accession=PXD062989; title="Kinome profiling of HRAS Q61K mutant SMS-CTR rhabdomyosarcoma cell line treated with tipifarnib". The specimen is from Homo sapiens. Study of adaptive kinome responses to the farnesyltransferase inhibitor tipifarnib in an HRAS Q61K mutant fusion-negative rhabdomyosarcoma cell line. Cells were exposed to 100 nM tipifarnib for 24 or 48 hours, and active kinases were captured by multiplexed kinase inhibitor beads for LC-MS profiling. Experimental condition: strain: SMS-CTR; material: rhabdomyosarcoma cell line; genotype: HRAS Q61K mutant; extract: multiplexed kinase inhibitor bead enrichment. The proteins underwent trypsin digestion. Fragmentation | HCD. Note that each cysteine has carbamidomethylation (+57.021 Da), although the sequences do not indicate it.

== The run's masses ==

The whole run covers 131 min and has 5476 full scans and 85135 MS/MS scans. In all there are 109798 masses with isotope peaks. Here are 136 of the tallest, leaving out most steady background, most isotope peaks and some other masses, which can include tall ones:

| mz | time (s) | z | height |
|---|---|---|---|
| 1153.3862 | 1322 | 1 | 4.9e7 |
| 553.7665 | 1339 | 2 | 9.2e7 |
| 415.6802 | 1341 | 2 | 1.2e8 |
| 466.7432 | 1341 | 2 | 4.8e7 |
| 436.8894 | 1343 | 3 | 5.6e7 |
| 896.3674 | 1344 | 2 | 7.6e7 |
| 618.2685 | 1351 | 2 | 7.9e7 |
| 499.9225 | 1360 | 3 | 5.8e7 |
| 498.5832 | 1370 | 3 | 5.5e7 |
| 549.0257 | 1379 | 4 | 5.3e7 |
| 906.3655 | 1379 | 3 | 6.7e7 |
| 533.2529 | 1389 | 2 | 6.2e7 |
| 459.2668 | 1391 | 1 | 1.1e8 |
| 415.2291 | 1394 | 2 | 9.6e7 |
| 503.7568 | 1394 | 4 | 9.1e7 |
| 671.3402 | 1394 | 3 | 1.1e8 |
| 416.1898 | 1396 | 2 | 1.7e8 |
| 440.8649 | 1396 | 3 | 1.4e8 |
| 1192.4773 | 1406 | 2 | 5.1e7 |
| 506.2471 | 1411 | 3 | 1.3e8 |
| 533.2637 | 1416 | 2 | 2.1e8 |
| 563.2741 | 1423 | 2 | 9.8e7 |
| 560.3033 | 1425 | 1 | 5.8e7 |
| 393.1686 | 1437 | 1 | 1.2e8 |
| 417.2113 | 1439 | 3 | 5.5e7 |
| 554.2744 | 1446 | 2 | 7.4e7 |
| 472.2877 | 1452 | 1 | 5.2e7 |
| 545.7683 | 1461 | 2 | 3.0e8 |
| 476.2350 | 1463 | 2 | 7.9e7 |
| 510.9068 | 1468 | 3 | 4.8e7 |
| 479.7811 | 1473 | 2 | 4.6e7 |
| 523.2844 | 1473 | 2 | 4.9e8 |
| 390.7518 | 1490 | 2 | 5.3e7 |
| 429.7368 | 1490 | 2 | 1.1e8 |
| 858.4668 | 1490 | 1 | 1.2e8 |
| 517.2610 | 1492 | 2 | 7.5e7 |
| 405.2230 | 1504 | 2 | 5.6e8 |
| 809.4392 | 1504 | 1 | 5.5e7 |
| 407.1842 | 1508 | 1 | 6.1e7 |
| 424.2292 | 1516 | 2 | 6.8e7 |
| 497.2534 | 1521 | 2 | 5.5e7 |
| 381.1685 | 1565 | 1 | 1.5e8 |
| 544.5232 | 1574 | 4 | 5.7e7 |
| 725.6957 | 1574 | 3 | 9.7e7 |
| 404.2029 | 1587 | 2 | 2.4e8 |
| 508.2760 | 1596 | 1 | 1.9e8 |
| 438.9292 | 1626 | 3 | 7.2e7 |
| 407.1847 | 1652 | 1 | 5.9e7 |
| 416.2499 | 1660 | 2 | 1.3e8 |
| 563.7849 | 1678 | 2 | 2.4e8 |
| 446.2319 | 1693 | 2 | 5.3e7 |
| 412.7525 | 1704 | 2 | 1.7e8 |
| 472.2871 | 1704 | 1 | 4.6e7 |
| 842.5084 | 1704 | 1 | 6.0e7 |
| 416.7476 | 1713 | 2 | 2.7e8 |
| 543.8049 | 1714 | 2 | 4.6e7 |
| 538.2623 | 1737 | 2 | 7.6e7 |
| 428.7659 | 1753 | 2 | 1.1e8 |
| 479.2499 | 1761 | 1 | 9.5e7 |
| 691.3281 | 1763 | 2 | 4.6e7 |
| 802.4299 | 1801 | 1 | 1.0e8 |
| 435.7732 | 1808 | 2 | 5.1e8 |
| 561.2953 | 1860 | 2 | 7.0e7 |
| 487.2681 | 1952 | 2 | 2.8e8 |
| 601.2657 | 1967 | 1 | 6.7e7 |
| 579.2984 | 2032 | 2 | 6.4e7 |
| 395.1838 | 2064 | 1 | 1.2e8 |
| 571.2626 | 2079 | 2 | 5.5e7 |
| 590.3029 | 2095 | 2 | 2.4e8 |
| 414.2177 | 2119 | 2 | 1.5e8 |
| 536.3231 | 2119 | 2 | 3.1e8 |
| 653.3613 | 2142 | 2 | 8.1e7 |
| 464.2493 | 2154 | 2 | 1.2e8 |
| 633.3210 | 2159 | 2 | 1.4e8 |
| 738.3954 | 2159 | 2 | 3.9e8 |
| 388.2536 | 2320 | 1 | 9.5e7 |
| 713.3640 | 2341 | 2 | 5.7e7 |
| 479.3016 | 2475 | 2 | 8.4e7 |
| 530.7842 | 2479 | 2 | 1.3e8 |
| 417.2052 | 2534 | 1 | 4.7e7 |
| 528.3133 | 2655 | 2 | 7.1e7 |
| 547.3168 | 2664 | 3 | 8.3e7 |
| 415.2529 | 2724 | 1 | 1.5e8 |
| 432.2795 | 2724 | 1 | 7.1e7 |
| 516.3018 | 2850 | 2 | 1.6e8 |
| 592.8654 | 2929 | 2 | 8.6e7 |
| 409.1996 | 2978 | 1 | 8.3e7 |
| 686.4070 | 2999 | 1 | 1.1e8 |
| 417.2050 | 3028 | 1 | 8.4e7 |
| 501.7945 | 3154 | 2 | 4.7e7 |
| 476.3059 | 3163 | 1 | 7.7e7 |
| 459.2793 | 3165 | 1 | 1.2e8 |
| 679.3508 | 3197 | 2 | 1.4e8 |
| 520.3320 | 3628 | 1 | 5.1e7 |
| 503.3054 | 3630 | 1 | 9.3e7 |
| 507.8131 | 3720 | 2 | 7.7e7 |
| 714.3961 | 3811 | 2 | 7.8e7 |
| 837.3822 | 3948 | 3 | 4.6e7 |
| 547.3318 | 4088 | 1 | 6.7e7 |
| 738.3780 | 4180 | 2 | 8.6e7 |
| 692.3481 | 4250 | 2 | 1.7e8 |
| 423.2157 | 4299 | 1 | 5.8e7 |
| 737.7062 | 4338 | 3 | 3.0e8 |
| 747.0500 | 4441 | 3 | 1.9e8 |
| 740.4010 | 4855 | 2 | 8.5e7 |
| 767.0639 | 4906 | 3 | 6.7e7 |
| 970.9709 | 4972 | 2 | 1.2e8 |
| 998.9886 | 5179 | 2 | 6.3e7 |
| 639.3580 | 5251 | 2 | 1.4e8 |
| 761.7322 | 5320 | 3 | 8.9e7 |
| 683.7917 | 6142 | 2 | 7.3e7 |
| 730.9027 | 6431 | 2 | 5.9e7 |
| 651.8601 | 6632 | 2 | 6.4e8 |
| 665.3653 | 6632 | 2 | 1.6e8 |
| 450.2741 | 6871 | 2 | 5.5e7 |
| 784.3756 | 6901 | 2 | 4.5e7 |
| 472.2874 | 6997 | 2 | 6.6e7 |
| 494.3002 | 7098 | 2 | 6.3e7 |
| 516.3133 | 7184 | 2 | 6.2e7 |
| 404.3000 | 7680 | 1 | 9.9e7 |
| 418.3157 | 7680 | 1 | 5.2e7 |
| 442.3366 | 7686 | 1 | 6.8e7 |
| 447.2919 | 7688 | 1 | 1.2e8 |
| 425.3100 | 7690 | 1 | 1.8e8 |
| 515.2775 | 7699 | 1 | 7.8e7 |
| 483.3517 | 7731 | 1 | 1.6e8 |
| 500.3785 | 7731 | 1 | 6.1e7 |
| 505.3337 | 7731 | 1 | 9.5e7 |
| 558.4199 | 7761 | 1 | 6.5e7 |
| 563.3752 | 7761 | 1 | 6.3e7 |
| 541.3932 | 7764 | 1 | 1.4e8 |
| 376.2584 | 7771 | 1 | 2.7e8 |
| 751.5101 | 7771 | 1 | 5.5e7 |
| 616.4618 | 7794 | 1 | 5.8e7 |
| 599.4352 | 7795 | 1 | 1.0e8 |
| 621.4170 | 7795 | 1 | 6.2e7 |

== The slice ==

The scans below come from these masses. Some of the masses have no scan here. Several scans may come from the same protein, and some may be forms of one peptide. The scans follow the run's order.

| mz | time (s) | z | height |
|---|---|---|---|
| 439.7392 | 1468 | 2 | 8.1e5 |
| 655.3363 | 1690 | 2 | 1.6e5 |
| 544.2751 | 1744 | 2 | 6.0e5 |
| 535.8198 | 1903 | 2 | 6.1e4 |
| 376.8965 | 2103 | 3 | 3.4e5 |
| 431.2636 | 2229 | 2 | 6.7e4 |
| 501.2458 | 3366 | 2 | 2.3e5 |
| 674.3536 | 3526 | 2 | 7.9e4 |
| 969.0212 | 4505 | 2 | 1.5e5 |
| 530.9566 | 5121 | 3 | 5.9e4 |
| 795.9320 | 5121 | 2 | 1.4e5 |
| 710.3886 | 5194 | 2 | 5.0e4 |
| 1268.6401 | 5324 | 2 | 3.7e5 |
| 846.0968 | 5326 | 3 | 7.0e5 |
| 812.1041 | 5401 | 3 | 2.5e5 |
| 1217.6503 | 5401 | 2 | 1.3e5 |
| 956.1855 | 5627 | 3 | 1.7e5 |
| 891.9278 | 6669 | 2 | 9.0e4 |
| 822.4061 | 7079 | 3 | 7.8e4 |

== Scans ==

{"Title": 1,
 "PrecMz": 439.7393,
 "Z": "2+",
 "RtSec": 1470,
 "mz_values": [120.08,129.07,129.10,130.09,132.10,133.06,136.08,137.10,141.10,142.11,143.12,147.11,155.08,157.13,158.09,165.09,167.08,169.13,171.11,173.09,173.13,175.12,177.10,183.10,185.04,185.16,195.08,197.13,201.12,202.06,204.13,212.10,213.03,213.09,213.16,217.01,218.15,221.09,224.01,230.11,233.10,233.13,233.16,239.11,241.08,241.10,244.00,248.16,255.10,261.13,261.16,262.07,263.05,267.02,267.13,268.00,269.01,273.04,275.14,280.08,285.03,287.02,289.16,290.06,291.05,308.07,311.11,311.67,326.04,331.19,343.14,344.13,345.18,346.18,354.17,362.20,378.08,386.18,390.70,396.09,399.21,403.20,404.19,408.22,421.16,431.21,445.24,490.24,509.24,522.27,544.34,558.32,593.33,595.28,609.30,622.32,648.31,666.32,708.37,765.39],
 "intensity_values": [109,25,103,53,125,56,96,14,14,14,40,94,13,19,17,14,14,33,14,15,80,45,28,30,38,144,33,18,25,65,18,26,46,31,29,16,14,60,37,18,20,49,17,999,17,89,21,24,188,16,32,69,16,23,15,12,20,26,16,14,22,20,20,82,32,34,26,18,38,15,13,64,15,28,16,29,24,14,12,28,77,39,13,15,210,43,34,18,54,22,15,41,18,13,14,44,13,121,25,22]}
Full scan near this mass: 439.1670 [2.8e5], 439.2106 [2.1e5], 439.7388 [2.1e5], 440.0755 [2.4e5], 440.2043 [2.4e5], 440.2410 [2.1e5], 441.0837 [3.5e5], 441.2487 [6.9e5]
What each peak is: 147.11 [y1+ +K]; 204.13 [y2+ +G]; 261.16 [y3+ +G]; 408.22 [y4+ +F]; 522.27 [y6+ +GG]; 609.30 [y7+ +S]; 666.32 [y8+ +G]; 765.39 [y9+ +V]; 213.16 [b2+ +LV]; 129.10 [y1-H2O+]; 130.09 [y1-NH3+]; 648.31 [y8-H2O+]; 185.16 [a2+]; 120.08 [immonium F]
Proposed peptide: LVGSGGFGGK
Match confidence: 0.90
Next best: none in contention
Protein: Peroxisomal multifunctional enzyme type 2 (HSD17B4, P51659)

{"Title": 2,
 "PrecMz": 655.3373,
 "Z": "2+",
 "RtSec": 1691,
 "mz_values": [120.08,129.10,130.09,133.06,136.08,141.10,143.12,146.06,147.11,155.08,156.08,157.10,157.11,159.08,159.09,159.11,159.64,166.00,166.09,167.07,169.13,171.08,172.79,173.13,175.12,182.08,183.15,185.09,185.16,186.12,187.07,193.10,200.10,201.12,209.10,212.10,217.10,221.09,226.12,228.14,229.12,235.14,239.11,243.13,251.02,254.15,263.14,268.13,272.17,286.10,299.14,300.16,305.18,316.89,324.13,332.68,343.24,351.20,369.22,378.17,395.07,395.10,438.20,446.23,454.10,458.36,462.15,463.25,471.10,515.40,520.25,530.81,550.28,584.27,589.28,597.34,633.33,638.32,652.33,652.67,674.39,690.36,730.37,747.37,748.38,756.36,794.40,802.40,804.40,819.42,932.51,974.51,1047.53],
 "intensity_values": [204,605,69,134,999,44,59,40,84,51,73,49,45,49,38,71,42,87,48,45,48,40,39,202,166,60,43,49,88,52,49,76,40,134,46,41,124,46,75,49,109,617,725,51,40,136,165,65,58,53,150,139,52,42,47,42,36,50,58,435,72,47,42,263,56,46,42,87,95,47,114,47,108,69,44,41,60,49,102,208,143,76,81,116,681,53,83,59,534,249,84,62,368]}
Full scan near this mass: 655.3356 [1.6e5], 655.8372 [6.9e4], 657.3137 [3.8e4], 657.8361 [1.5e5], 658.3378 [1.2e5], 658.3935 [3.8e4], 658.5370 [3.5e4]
What each peak is: 147.11 [y1+ +K]; 305.18 [y3+ +SA]; 463.25 [y5+ +GT]; 550.28 [y6+ +S]; 748.38 [y8+ +PT]; 819.42 [y9+ +A]; 932.51 [y10+ +L]; 1047.53 [y11+ +D]; 263.14 [b2+ +YV]; 378.17 [b3+ +D]; 129.10 [y1-H2O+]; 130.09 [y1-NH3+]; 201.12 [y2-NH3+]; 633.33 [y7-H2O+]; 730.37 [y8-H2O+]; 802.40 [y9-NH3+]; 235.14 [a2+]; 300.16 [int. DLA]; 136.08 [immonium Y]
Proposed peptide: YVDLAPTSGTSAK
Match confidence: 0.99
Next best: none in contention
Protein: Peroxisomal multifunctional enzyme type 2 (HSD17B4, P51659)

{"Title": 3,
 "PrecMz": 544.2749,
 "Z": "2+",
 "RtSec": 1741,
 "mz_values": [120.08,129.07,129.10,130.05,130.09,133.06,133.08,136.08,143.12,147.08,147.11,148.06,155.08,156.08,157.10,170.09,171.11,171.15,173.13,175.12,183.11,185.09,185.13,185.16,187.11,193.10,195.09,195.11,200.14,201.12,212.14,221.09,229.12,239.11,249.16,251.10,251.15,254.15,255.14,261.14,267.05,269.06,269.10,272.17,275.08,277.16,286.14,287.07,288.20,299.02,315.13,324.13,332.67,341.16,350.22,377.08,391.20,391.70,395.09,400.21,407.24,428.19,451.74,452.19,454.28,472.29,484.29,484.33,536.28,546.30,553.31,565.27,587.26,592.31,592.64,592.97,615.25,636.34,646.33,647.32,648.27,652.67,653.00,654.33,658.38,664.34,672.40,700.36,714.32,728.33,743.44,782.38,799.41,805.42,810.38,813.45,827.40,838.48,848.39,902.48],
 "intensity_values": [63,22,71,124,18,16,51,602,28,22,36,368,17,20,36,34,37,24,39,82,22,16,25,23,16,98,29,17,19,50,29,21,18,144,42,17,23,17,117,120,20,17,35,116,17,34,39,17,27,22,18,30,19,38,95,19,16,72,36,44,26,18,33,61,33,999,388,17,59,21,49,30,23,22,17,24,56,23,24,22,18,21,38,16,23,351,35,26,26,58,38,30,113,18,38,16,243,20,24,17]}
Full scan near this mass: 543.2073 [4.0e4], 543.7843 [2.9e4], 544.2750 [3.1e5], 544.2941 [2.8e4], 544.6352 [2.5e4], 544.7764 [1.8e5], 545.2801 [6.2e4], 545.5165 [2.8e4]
What each peak is: 148.06 [y1+ +E]; 261.14 [y2+ +L]; 350.22 [b3+ +VLH]; 407.24 [b4+ +G]; 536.28 [b5+ +E]; 664.34 [b6+ +Q]; 332.67 [b6++]; 827.40 [b7+ +Y]; 130.05 [y1-H2O+]; 646.33 [b6-H2O+]; 647.32 [b6-NH3+]; 810.38 [b7-NH3+]; 185.16 [a2+]; 636.34 [a6+]; 799.41 [a7+]; 315.13 [int. GEQ]; 324.13 [int. HGE]; 452.19 [int. HGEQ]; 136.08 [immonium Y]
Proposed peptide: VLHGEQYLE
Match confidence: 0.99
Next best: none in contention
Protein: Peroxisomal multifunctional enzyme type 2 (HSD17B4, P51659)

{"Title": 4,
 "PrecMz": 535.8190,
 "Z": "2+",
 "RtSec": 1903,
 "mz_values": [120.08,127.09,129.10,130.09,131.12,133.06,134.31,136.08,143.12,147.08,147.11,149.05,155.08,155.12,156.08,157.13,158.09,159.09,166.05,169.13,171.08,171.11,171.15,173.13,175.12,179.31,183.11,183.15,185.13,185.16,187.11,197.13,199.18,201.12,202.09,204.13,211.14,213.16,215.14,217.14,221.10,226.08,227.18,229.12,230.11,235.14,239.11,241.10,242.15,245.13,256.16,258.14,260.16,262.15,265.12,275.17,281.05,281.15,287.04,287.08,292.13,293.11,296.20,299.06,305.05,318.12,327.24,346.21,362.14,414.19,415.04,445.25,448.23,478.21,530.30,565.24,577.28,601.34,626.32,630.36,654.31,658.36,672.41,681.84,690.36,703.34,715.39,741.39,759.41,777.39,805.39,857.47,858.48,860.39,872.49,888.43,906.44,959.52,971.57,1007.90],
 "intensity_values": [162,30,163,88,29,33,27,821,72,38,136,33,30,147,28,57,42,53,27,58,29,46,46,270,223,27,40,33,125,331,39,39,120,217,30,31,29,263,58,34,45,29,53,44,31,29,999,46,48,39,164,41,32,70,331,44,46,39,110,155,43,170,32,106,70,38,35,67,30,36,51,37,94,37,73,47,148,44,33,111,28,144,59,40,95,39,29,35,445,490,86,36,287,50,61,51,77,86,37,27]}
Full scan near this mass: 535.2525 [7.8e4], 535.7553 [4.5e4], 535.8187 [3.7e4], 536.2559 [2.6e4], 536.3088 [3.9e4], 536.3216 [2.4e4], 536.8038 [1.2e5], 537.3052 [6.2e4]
What each peak is: 175.12 [y1+ +R]; 530.30 [y6+]; 601.34 [y7+ +A]; 658.36 [y8+ +G]; 759.41 [y9+ +T]; 858.48 [y10+ +V]; 971.57 [y11+ +L]; 213.16 [b2+ +VL]; 158.09 [y1-NH3+]; 185.16 [a2+]
Proposed peptide: VLVTGAGAGLGR
Match confidence: 0.99
Next best: none in contention
Protein: Peroxisomal multifunctional enzyme type 2 (HSD17B4, P51659)

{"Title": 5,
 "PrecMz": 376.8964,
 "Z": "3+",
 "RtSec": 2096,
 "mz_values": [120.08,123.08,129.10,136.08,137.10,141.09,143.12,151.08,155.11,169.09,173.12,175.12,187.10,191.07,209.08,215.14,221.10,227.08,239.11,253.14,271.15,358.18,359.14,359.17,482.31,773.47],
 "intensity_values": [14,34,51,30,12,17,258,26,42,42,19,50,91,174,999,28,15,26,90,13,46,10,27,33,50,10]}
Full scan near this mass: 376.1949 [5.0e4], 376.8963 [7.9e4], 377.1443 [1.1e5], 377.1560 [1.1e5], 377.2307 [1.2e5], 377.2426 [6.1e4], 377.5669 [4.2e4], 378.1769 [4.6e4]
What each peak is: 175.12 [y1+ +R]; 482.31 [y4+ +PLP]; 773.47 [y6+ +YK]; 215.14 [a2+]; 136.08 [immonium Y]
Proposed peptide: LELYKPLPR
Match confidence: 0.50
Next best: something else 0.50
Protein: Peroxisomal multifunctional enzyme type 2 (HSD17B4, P51659), if the peptide is right

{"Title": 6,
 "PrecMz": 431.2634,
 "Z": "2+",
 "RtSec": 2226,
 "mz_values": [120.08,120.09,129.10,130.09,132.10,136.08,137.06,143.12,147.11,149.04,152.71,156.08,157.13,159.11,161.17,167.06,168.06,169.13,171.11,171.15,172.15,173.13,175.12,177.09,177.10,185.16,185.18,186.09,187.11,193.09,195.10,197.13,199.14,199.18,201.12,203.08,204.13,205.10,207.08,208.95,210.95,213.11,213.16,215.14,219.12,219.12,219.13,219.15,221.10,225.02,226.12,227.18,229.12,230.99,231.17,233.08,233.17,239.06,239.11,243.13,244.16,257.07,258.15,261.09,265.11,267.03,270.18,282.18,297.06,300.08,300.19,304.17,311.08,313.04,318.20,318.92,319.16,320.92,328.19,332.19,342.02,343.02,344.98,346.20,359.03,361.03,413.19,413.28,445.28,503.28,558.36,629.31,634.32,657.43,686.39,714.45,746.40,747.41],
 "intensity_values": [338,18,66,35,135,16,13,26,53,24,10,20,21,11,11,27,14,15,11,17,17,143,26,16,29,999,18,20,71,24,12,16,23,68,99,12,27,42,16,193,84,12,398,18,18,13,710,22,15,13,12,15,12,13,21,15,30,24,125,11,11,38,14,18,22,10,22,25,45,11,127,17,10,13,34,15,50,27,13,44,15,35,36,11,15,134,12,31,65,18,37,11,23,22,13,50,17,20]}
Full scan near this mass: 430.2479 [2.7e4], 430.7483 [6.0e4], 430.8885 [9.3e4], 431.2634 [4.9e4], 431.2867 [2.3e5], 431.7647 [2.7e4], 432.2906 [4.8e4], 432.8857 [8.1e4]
What each peak is: 147.11 [y1+ +K]; 332.19 [y3+ +GQ]; 445.28 [y4+ +I]; 558.36 [y5+ +I]; 657.43 [y6+ +V]; 714.45 [y7+ +G]; 205.10 [b2+ +FG]; 304.17 [b3+ +V]; 129.10 [y1-H2O+]; 130.09 [y1-NH3+]; 258.15 [y2-NH3+]; 177.10 [a2+]; 120.08 [immonium F]
Proposed peptide: FGVIIGQK
Match confidence: 0.85
Next best: something else 0.15
Protein: Peroxisomal multifunctional enzyme type 2 (HSD17B4, P51659)

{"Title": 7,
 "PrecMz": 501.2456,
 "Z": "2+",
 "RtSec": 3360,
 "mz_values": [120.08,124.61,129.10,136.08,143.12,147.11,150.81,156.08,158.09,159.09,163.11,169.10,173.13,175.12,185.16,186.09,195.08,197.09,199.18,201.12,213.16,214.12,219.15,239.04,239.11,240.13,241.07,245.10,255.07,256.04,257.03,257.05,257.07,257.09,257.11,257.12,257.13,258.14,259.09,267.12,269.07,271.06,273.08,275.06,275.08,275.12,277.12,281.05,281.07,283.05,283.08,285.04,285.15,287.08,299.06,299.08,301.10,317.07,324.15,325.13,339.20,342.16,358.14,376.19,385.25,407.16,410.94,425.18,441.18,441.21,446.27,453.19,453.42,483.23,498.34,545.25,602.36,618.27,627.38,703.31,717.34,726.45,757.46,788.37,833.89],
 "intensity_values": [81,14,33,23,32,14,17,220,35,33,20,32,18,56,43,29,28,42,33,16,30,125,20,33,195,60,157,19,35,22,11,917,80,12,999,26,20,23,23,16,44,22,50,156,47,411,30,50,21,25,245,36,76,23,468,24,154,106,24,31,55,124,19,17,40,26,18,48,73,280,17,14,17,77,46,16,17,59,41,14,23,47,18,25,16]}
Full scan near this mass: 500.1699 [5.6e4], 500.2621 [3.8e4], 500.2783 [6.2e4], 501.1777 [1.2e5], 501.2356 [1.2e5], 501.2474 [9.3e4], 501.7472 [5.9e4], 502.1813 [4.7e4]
What each peak is: 156.08 [y1+ +H]; 342.16 [y2+ +W]; 618.27 [y4+ +FE]; 717.34 [y5+ +V]; 788.37 [y6+ +A]; 214.12 [b2+ +VN]; 285.15 [b3+ +A]; 324.15 [y2-H2O+]; 453.19 [y3-H2O+]; 197.09 [b2-NH3+]; 120.08 [immonium F]; 159.09 [immonium W]
Proposed peptide: VNAVFEWH
Match confidence: 0.65
Next best: something else 0.35
Protein: Peroxisomal multifunctional enzyme type 2 (HSD17B4, P51659), if the peptide is right

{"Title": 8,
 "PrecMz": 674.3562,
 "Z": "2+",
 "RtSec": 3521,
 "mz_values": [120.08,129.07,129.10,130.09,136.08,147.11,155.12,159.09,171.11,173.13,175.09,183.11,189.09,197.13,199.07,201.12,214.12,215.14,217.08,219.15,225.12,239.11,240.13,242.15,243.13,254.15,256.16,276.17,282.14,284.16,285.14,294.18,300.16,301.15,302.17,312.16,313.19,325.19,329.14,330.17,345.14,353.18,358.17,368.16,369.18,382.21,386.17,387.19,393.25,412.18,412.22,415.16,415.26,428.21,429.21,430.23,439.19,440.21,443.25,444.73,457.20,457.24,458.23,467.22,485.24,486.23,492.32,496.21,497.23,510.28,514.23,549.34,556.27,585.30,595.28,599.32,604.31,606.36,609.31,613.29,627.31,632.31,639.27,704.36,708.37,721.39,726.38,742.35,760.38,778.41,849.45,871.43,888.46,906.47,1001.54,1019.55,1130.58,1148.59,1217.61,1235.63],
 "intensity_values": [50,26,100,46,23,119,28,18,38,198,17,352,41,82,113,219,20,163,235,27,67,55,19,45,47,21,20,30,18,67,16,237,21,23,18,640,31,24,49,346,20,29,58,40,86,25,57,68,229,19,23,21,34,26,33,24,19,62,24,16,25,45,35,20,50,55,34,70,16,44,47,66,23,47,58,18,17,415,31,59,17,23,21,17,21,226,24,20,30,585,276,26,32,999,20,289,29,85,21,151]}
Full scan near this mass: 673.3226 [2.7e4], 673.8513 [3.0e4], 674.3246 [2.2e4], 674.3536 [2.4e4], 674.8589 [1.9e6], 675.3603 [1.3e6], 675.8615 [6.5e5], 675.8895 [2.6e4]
What each peak is: 1019.55 [y8+]; 510.28 [y8++]; 1148.59 [y9+ +E]; 329.14 [b3+ +QAE]; 428.21 [b4+ +V]; 888.46 [b8+]; 1001.54 [y8-H2O+]; 1130.58 [y9-H2O+]; 871.43 [b8-NH3+]; 301.15 [a3+]; 120.08 [immonium F]
Proposed peptide: QAEVLAEFERR
Match confidence: 0.75
Next best: something else 0.25
Protein: U4/U6 small nuclear ribonucleoprotein Prp4 (PRPF4, O43172), if the peptide is right

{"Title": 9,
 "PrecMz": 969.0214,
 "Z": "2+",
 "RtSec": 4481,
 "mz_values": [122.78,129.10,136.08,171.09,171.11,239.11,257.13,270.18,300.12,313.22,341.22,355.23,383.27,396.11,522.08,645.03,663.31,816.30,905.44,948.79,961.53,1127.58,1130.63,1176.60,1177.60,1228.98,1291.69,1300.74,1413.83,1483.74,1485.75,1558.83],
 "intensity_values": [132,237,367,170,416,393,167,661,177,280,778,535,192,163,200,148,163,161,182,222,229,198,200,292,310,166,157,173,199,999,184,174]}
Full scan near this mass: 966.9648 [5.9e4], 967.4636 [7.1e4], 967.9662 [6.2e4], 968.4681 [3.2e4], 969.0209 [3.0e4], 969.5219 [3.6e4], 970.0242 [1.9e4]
What each peak is: 1483.74 [y14+]; 171.11 [b2+ +VA]; 270.18 [b3+ +V]; 341.22 [b4+ +A]; 1130.63 [b11+]; 1300.74 [b13+ +AV]; 1413.83 [b14+ +L]; 313.22 [a4+]; 355.23 [int. AVAI]
Proposed peptide: VAVAIPNRPPDAVLTDTTS
Match confidence: 0.90
Next best: none in contention
Protein: Peroxisomal multifunctional enzyme type 2 (HSD17B4, P51659)

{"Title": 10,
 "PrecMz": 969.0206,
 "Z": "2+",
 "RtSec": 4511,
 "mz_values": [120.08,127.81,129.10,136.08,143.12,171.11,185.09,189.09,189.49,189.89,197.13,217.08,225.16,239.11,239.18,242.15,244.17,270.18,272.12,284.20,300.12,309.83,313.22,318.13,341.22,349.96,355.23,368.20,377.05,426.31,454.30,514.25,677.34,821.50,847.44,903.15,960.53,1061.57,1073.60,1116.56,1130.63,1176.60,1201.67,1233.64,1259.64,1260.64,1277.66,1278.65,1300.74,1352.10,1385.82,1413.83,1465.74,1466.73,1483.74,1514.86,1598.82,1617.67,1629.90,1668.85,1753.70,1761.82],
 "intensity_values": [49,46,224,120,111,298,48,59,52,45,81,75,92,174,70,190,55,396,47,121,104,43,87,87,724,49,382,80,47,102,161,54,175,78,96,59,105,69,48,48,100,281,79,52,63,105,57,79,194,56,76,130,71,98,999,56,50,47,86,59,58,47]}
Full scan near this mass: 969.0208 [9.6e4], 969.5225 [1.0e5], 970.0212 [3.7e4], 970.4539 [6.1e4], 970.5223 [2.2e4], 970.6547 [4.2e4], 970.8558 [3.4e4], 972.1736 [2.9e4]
The same precursor as scan 9. Shared peaks include scan 9's b2+, b3+, b4+, b11+, b13+, b14+ and y14+.
What each peak is: 1116.56 [y11+]; 1483.74 [y14+ +PNR]; 171.11 [b2+ +VA]; 270.18 [b3+ +V]; 341.22 [b4+ +A]; 454.30 [b5+ +I]; 821.50 [b8+ +PNR]; 1130.63 [b11+ +PPD]; 1201.67 [b12+ +A]; 1300.74 [b13+ +V]; 1413.83 [b14+ +L]; 1514.86 [b15+ +T]; 1629.90 [b16+ +D]; 189.09 [y2-H2O+]; 1465.74 [y14-H2O+]; 1466.73 [y14-NH3+]; 143.12 [a2+]; 313.22 [a4+]; 426.31 [a5+]; 1385.82 [a14+]; 217.08 [int. TD]; 242.15 [int. AVA]; 284.20 [int. VAI]; 300.12 [int. TDT-H2O]; 318.13 [int. TDT]; 355.23 [int. AVAI]; 368.20 [int. PNR]; 677.34 [int. PNRPPD]
Proposed peptide: VAVAIPNRPPDAVLTDTTS
Match confidence: 0.99
Next best: none in contention
Protein: Peroxisomal multifunctional enzyme type 2 (HSD17B4, P51659)

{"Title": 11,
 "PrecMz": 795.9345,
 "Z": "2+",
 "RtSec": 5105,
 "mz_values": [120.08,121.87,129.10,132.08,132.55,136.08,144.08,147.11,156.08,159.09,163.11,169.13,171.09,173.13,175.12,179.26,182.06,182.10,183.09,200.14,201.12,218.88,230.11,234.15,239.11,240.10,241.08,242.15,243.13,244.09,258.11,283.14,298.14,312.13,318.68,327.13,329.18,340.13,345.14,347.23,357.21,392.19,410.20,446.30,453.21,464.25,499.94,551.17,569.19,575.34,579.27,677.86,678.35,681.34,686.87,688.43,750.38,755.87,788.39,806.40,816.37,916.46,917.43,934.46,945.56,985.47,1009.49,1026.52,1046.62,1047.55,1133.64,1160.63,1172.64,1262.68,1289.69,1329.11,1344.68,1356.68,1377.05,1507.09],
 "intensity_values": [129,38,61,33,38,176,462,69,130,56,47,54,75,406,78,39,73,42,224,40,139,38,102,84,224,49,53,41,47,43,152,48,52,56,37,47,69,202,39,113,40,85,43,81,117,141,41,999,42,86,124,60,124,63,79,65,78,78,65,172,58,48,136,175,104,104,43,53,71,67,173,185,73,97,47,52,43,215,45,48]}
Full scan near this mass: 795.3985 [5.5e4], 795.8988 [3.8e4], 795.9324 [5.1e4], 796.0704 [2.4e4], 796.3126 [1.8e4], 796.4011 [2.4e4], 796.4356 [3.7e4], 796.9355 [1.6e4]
What each peak is: 147.11 [y1+ +K]; 234.15 [y2+ +S]; 347.23 [y3+ +L]; 446.30 [y4+ +V]; 575.34 [y5+ +E]; 688.43 [y6+ +I]; 945.56 [y9+ +GSI]; 1046.62 [y10+ +T]; 1133.64 [y11+ +S]; 1262.68 [y12+ +E]; 201.12 [b2+ +SI]; 329.18 [b3+ +Q]; 129.10 [y1-H2O+]; 686.87 [y13-H2O++]; 173.13 [a2+]
Proposed peptide: SIQESTGSIIEVLSK
Match confidence: 0.99
Next best: none in contention
Protein: Peroxisomal multifunctional enzyme type 2 (HSD17B4, P51659)

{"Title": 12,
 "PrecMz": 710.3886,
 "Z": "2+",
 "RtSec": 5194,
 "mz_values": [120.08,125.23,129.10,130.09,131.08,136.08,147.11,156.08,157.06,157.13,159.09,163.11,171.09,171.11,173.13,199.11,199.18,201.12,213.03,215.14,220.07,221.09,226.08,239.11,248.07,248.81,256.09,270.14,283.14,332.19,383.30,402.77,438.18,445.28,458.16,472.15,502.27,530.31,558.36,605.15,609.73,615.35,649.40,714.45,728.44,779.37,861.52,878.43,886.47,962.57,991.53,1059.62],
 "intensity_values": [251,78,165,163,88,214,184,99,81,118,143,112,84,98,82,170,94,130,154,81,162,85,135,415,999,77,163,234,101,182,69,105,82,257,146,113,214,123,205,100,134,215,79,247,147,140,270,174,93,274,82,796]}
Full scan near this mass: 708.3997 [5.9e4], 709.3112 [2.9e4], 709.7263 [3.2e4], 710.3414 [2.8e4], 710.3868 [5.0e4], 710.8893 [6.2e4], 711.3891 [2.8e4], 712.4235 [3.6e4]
Relative to scan 6, this peptide measures about 558.25 Da heavier. Shared peaks include scan 6's y1+, y3+, y4+, y5+ and y7+.
What each peak is: 147.11 [y1+ +K]; 332.19 [y3+ +GQ]; 445.28 [y4+ +I]; 558.36 [y5+ +I]; 714.45 [y7+ +GV]; 861.52 [y8+ +F]; 962.57 [y9+ +T]; 1059.62 [y10+ +P]; 530.31 [y10++]; 248.07 [b2+ +SC]; 129.10 [y1-H2O+]; 130.09 [y1-NH3+]; 220.07 [a2+]; 171.11 [int. IG]; 199.11 [int. PT]; 502.27 [int. PTFGV]; 615.35 [int. PTFGVI]; 120.08 [immonium F]
Proposed peptide: SCLPTFGVIIGQK
Match confidence: 0.99
Next best: none in contention
Protein: Peroxisomal multifunctional enzyme type 2 (HSD17B4, P51659)

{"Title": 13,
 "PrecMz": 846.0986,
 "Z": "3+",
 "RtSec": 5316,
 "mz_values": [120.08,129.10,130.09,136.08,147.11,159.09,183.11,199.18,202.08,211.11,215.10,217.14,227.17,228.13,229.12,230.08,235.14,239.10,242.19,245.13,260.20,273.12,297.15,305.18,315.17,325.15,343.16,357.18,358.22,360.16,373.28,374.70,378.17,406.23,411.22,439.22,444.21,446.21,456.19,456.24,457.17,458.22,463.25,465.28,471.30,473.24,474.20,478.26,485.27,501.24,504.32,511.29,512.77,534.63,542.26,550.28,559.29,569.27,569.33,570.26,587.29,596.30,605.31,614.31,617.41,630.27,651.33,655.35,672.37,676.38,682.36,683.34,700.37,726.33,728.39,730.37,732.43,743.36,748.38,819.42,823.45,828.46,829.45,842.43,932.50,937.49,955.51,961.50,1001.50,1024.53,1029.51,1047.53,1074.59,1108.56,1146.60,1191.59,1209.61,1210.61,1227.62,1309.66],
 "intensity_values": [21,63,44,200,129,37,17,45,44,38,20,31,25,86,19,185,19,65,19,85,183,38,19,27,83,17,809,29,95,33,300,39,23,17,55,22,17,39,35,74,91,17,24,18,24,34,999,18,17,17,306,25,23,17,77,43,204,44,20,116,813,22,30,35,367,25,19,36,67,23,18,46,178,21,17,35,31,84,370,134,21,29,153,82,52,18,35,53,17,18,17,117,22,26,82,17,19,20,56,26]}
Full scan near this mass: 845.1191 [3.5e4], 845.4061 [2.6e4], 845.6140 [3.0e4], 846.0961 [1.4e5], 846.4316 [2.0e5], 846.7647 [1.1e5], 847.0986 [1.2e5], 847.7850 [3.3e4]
Relative to scan 2, this peptide measures about 1226.61 Da heavier. The peaks in common include that scan's y1+, y3+, y5+, y6+, y8+, y9+, y10+ and y11+.
What each peak is: 147.11 [y1+ +K]; 305.18 [y3+ +SA]; 406.23 [y4+ +T]; 463.25 [y5+ +G]; 550.28 [y6+ +S]; 651.33 [y7+ +T]; 748.38 [y8+ +P]; 374.70 [y8++]; 819.42 [y9+ +A]; 932.50 [y10+ +L]; 1047.53 [y11+ +D]; 1146.60 [y12+ +V]; 1309.66 [y13+ +Y]; 228.13 [b2+ +VQ]; 357.18 [b3+ +E]; 458.22 [b4+ +T]; 630.27 [b6+ +GD]; 743.36 [b7+ +I]; 842.43 [b8+ +V]; 955.51 [b9+ +I]; 1227.62 [b12+ +SNA]; 129.10 [y1-H2O+]; 130.09 [y1-NH3+]; 730.37 [y8-H2O+]; 1029.51 [y11-H2O+]; 211.11 [b2-NH3+]; 726.33 [b7-NH3+]; 1024.53 [b10-H2O+]; 1209.61 [b12-H2O+]; 273.12 [int. SNA]; 297.15 [int. ISN-H2O]; 315.17 [int. ISN]; 343.16 [int. PTSG]; 378.17 [int. YVD]; 444.21 [int. PTSGT]; 136.08 [immonium Y]; 1210.61 [b12-H2O+ isotope]
Proposed peptide: VQETGDIVISNAYVDLAPTSGTSAK
Match confidence: 0.99
Next best: none in contention
Protein: Peroxisomal multifunctional enzyme type 2 (HSD17B4, P51659)

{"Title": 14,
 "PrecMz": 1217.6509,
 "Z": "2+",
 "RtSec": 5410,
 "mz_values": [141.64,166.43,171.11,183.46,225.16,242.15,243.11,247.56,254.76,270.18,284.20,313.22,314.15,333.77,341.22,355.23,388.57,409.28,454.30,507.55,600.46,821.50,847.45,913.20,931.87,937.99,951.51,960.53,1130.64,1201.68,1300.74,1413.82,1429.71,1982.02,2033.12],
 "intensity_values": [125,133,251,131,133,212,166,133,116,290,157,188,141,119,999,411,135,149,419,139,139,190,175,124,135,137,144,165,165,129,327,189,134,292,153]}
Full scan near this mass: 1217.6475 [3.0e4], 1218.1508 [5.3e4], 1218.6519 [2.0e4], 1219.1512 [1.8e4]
Relative to scan 9, this peptide measures about 497.26 Da heavier. Shared peaks include that scan's b2+, b3+, b4+, b11+, b13+ and b14+.
What each peak is: 171.11 [b2+ +VA]; 270.18 [b3+ +V]; 341.22 [b4+ +A]; 454.30 [b5+ +I]; 821.50 [b8+ +PNR]; 1130.64 [b11+ +PPD]; 1201.68 [b12+ +A]; 1300.74 [b13+ +V]; 1413.82 [b14+ +L]; 951.51 [b19-NH3++]; 313.22 [a4+]; 242.15 [int. AVA]; 243.11 [int. NQ]; 284.20 [int. VAI]; 314.15 [int. NQA]; 355.23 [int. AVAI]
Proposed peptide: VAVAIPNRPPDAVLTDTTSLNQAA
Match confidence: 0.90
Next best: none in contention
Protein: Peroxisomal multifunctional enzyme type 2 (HSD17B4, P51659)

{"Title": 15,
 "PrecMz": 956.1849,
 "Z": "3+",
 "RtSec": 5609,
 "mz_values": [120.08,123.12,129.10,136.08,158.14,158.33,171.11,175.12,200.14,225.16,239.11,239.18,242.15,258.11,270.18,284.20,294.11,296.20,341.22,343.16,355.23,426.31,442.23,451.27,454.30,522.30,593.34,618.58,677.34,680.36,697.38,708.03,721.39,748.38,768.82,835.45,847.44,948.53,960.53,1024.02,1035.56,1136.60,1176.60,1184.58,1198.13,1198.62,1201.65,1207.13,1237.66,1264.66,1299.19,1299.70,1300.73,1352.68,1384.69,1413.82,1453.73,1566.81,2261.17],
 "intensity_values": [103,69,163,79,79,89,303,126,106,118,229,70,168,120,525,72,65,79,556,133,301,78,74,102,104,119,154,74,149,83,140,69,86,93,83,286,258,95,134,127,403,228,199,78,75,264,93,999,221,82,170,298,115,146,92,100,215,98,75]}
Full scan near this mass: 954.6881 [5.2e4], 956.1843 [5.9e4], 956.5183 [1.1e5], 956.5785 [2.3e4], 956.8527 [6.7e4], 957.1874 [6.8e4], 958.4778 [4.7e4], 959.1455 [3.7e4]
Relative to scan 14, the neutral mass is about 432.25 Da heavier. Shared peaks include scan 14's b2+, b3+, b4+, b5+, b13+ and b14+.
What each peak is: 175.12 [y1+ +R]; 451.27 [y3+ +LY]; 522.30 [y4+ +A]; 593.34 [y5+ +A]; 721.39 [y6+ +Q]; 835.45 [y7+ +N]; 948.53 [y8+ +L]; 1035.56 [y9+ +S]; 1136.60 [y10+ +T]; 1237.66 [y11+ +T]; 1352.68 [y12+ +D]; 1453.73 [y13+ +T]; 1566.81 [y14+ +L]; 1207.13 [y22++]; 1299.19 [y24++ +AI]; 171.11 [b2+ +VA]; 270.18 [b3+ +V]; 341.22 [b4+ +A]; 454.30 [b5+ +I]; 1300.73 [b13+]; 1413.82 [b14+ +L]; 1198.13 [y22-H2O++]; 1198.62 [y22-NH3++]; 426.31 [a5+]; 242.15 [int. AVA]; 284.20 [int. VAI]; 355.23 [int. AVAI]; 677.34 [int. PNRPPD]; 136.08 [immonium Y]; 1299.70 [y24++ isotope]
Proposed peptide: VAVAIPNRPPDAVLTDTTSLNQAALYR
Match confidence: 0.99
Next best: none in contention
Protein: Peroxisomal multifunctional enzyme type 2 (HSD17B4, P51659)

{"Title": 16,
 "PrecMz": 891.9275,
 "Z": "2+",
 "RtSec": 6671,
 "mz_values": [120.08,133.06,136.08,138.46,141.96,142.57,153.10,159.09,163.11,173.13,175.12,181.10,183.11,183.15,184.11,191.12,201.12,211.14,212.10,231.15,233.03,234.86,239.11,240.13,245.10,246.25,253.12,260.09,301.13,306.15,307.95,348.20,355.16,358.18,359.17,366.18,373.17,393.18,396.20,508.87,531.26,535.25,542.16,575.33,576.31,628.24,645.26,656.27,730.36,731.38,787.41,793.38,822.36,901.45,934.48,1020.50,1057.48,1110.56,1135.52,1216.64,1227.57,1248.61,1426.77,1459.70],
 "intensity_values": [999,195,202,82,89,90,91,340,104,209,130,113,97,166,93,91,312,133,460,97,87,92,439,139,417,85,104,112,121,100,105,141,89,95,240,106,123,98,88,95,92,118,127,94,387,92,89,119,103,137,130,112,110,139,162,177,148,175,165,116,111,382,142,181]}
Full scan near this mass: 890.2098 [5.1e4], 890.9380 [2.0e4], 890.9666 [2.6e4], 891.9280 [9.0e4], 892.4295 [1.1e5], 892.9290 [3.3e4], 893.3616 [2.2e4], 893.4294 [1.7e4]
What each peak is: 535.25 [y5+]; 1110.56 [y10+]; 201.12 [b2+ +LS]; 373.17 [b4+ +GD]; 1020.50 [b9+]; 1248.61 [b11+ +ID]; 1459.70 [b13+ +PN]; 730.36 [b13++]; 306.15 [y3-H2O+]; 183.11 [b2-H2O+]; 240.13 [b3-H2O+]; 355.16 [b4-H2O+]; 656.27 [b6-NH3+]; 173.13 [a2+]; 260.09 [int. SGD]; 348.20 [int. PLH]; 359.17 [int. PNF]; 366.18 [int. HID]; 576.31 [int. PLHID]; 120.08 [immonium F]; 159.09 [immonium W]
Proposed peptide: LSGDWNPLHIDPNFAS
Match confidence: 0.85
Next best: something else 0.15
Protein: Peroxisomal multifunctional enzyme type 2 (HSD17B4, P51659)

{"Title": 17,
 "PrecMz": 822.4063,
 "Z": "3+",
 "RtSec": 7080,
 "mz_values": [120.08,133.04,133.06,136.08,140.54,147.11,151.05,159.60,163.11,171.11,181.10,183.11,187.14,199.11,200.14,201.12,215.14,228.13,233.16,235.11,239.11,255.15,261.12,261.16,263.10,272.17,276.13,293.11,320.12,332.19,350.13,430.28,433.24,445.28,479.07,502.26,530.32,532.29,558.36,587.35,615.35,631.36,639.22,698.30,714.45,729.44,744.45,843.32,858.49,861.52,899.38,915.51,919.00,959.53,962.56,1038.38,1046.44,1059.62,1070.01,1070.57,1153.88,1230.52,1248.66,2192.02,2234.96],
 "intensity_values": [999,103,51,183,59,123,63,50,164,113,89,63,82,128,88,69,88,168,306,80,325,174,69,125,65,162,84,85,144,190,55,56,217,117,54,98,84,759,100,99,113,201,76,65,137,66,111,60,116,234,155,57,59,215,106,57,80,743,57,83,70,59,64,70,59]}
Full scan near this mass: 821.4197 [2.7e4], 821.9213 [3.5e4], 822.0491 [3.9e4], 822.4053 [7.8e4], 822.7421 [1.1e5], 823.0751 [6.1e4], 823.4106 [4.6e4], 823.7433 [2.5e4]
Relative to scan 12, the neutral mass is about 1045.43 Da heavier. Shared peaks include scan 12's y3+, y4+, y5+, y7+, y8+, y9+, y10+ and y10++.
What each peak is: 147.11 [y1+ +K]; 332.19 [y3+ +GQ]; 445.28 [y4+ +I]; 558.36 [y5+ +I]; 714.45 [y7+ +GV]; 861.52 [y8+ +F]; 962.56 [y9+ +T]; 1059.62 [y10+ +P]; 530.32 [y10++]; 261.16 [b2+ +FI]; 899.38 [b8+]; 1046.44 [b9+ +F]; 233.16 [a2+]; 350.13 [int. YEG]; 502.26 [int. PTFGV]; 615.35 [int. PTFGVI]; 120.08 [immonium F]; 133.04 [immonium C(cam)]; 136.08 [immonium Y]
Proposed peptide: FIYEGSSDFSCLPTFGVIIGQK
Match confidence: 0.99
Next best: none in contention
Protein: Peroxisomal multifunctional enzyme type 2 (HSD17B4, P51659)

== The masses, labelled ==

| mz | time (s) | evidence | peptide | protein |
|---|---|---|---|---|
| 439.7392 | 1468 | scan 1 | LVGSGGFGGK | HSD17B4 |
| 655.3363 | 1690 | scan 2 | YVDLAPTSGTSAK | HSD17B4 |
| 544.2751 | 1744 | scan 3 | VLHGEQYLE | HSD17B4 |
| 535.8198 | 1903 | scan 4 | VLVTGAGAGLGR | HSD17B4 |
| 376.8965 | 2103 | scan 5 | LELYKPLPR (uncertain) | HSD17B4, if the peptide is right |
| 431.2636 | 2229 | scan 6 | FGVIIGQK | HSD17B4 |
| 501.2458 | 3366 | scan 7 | VNAVFEWH (uncertain) | HSD17B4, if the peptide is right |
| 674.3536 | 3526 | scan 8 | QAEVLAEFERR (uncertain) | PRPF4, if the peptide is right |
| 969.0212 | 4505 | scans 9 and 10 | VAVAIPNRPPDAVLTDTTS | HSD17B4 |
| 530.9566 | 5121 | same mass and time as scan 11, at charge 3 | SIQESTGSIIEVLSK | HSD17B4 |
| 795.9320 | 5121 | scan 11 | SIQESTGSIIEVLSK | HSD17B4 |
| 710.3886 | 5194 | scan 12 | SCLPTFGVIIGQK | HSD17B4 |
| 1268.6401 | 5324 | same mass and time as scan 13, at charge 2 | VQETGDIVISNAYVDLAPTSGTSAK | HSD17B4 |
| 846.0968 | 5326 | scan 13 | VQETGDIVISNAYVDLAPTSGTSAK | HSD17B4 |
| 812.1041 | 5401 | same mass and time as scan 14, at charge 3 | VAVAIPNRPPDAVLTDTTSLNQAA | HSD17B4 |
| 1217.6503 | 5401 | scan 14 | VAVAIPNRPPDAVLTDTTSLNQAA | HSD17B4 |
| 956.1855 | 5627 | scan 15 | VAVAIPNRPPDAVLTDTTSLNQAALYR | HSD17B4 |
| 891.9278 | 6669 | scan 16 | LSGDWNPLHIDPNFAS | HSD17B4 |
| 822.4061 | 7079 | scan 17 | FIYEGSSDFSCLPTFGVIIGQK | HSD17B4 |

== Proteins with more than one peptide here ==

- Scans 1, 2, 3, 4, 6, 9, 10, 11, 12, 13, 14, 15, 16 and 17: 13 peptides of Peroxisomal multifunctional enzyme type 2 (HSD17B4, P51659). These scans cover residues 12-23, 287-301, 363-384, 404-412, 463-472, 480-522 and 590-614 of its 736 residues. Scans 5 and 7 may belong here too.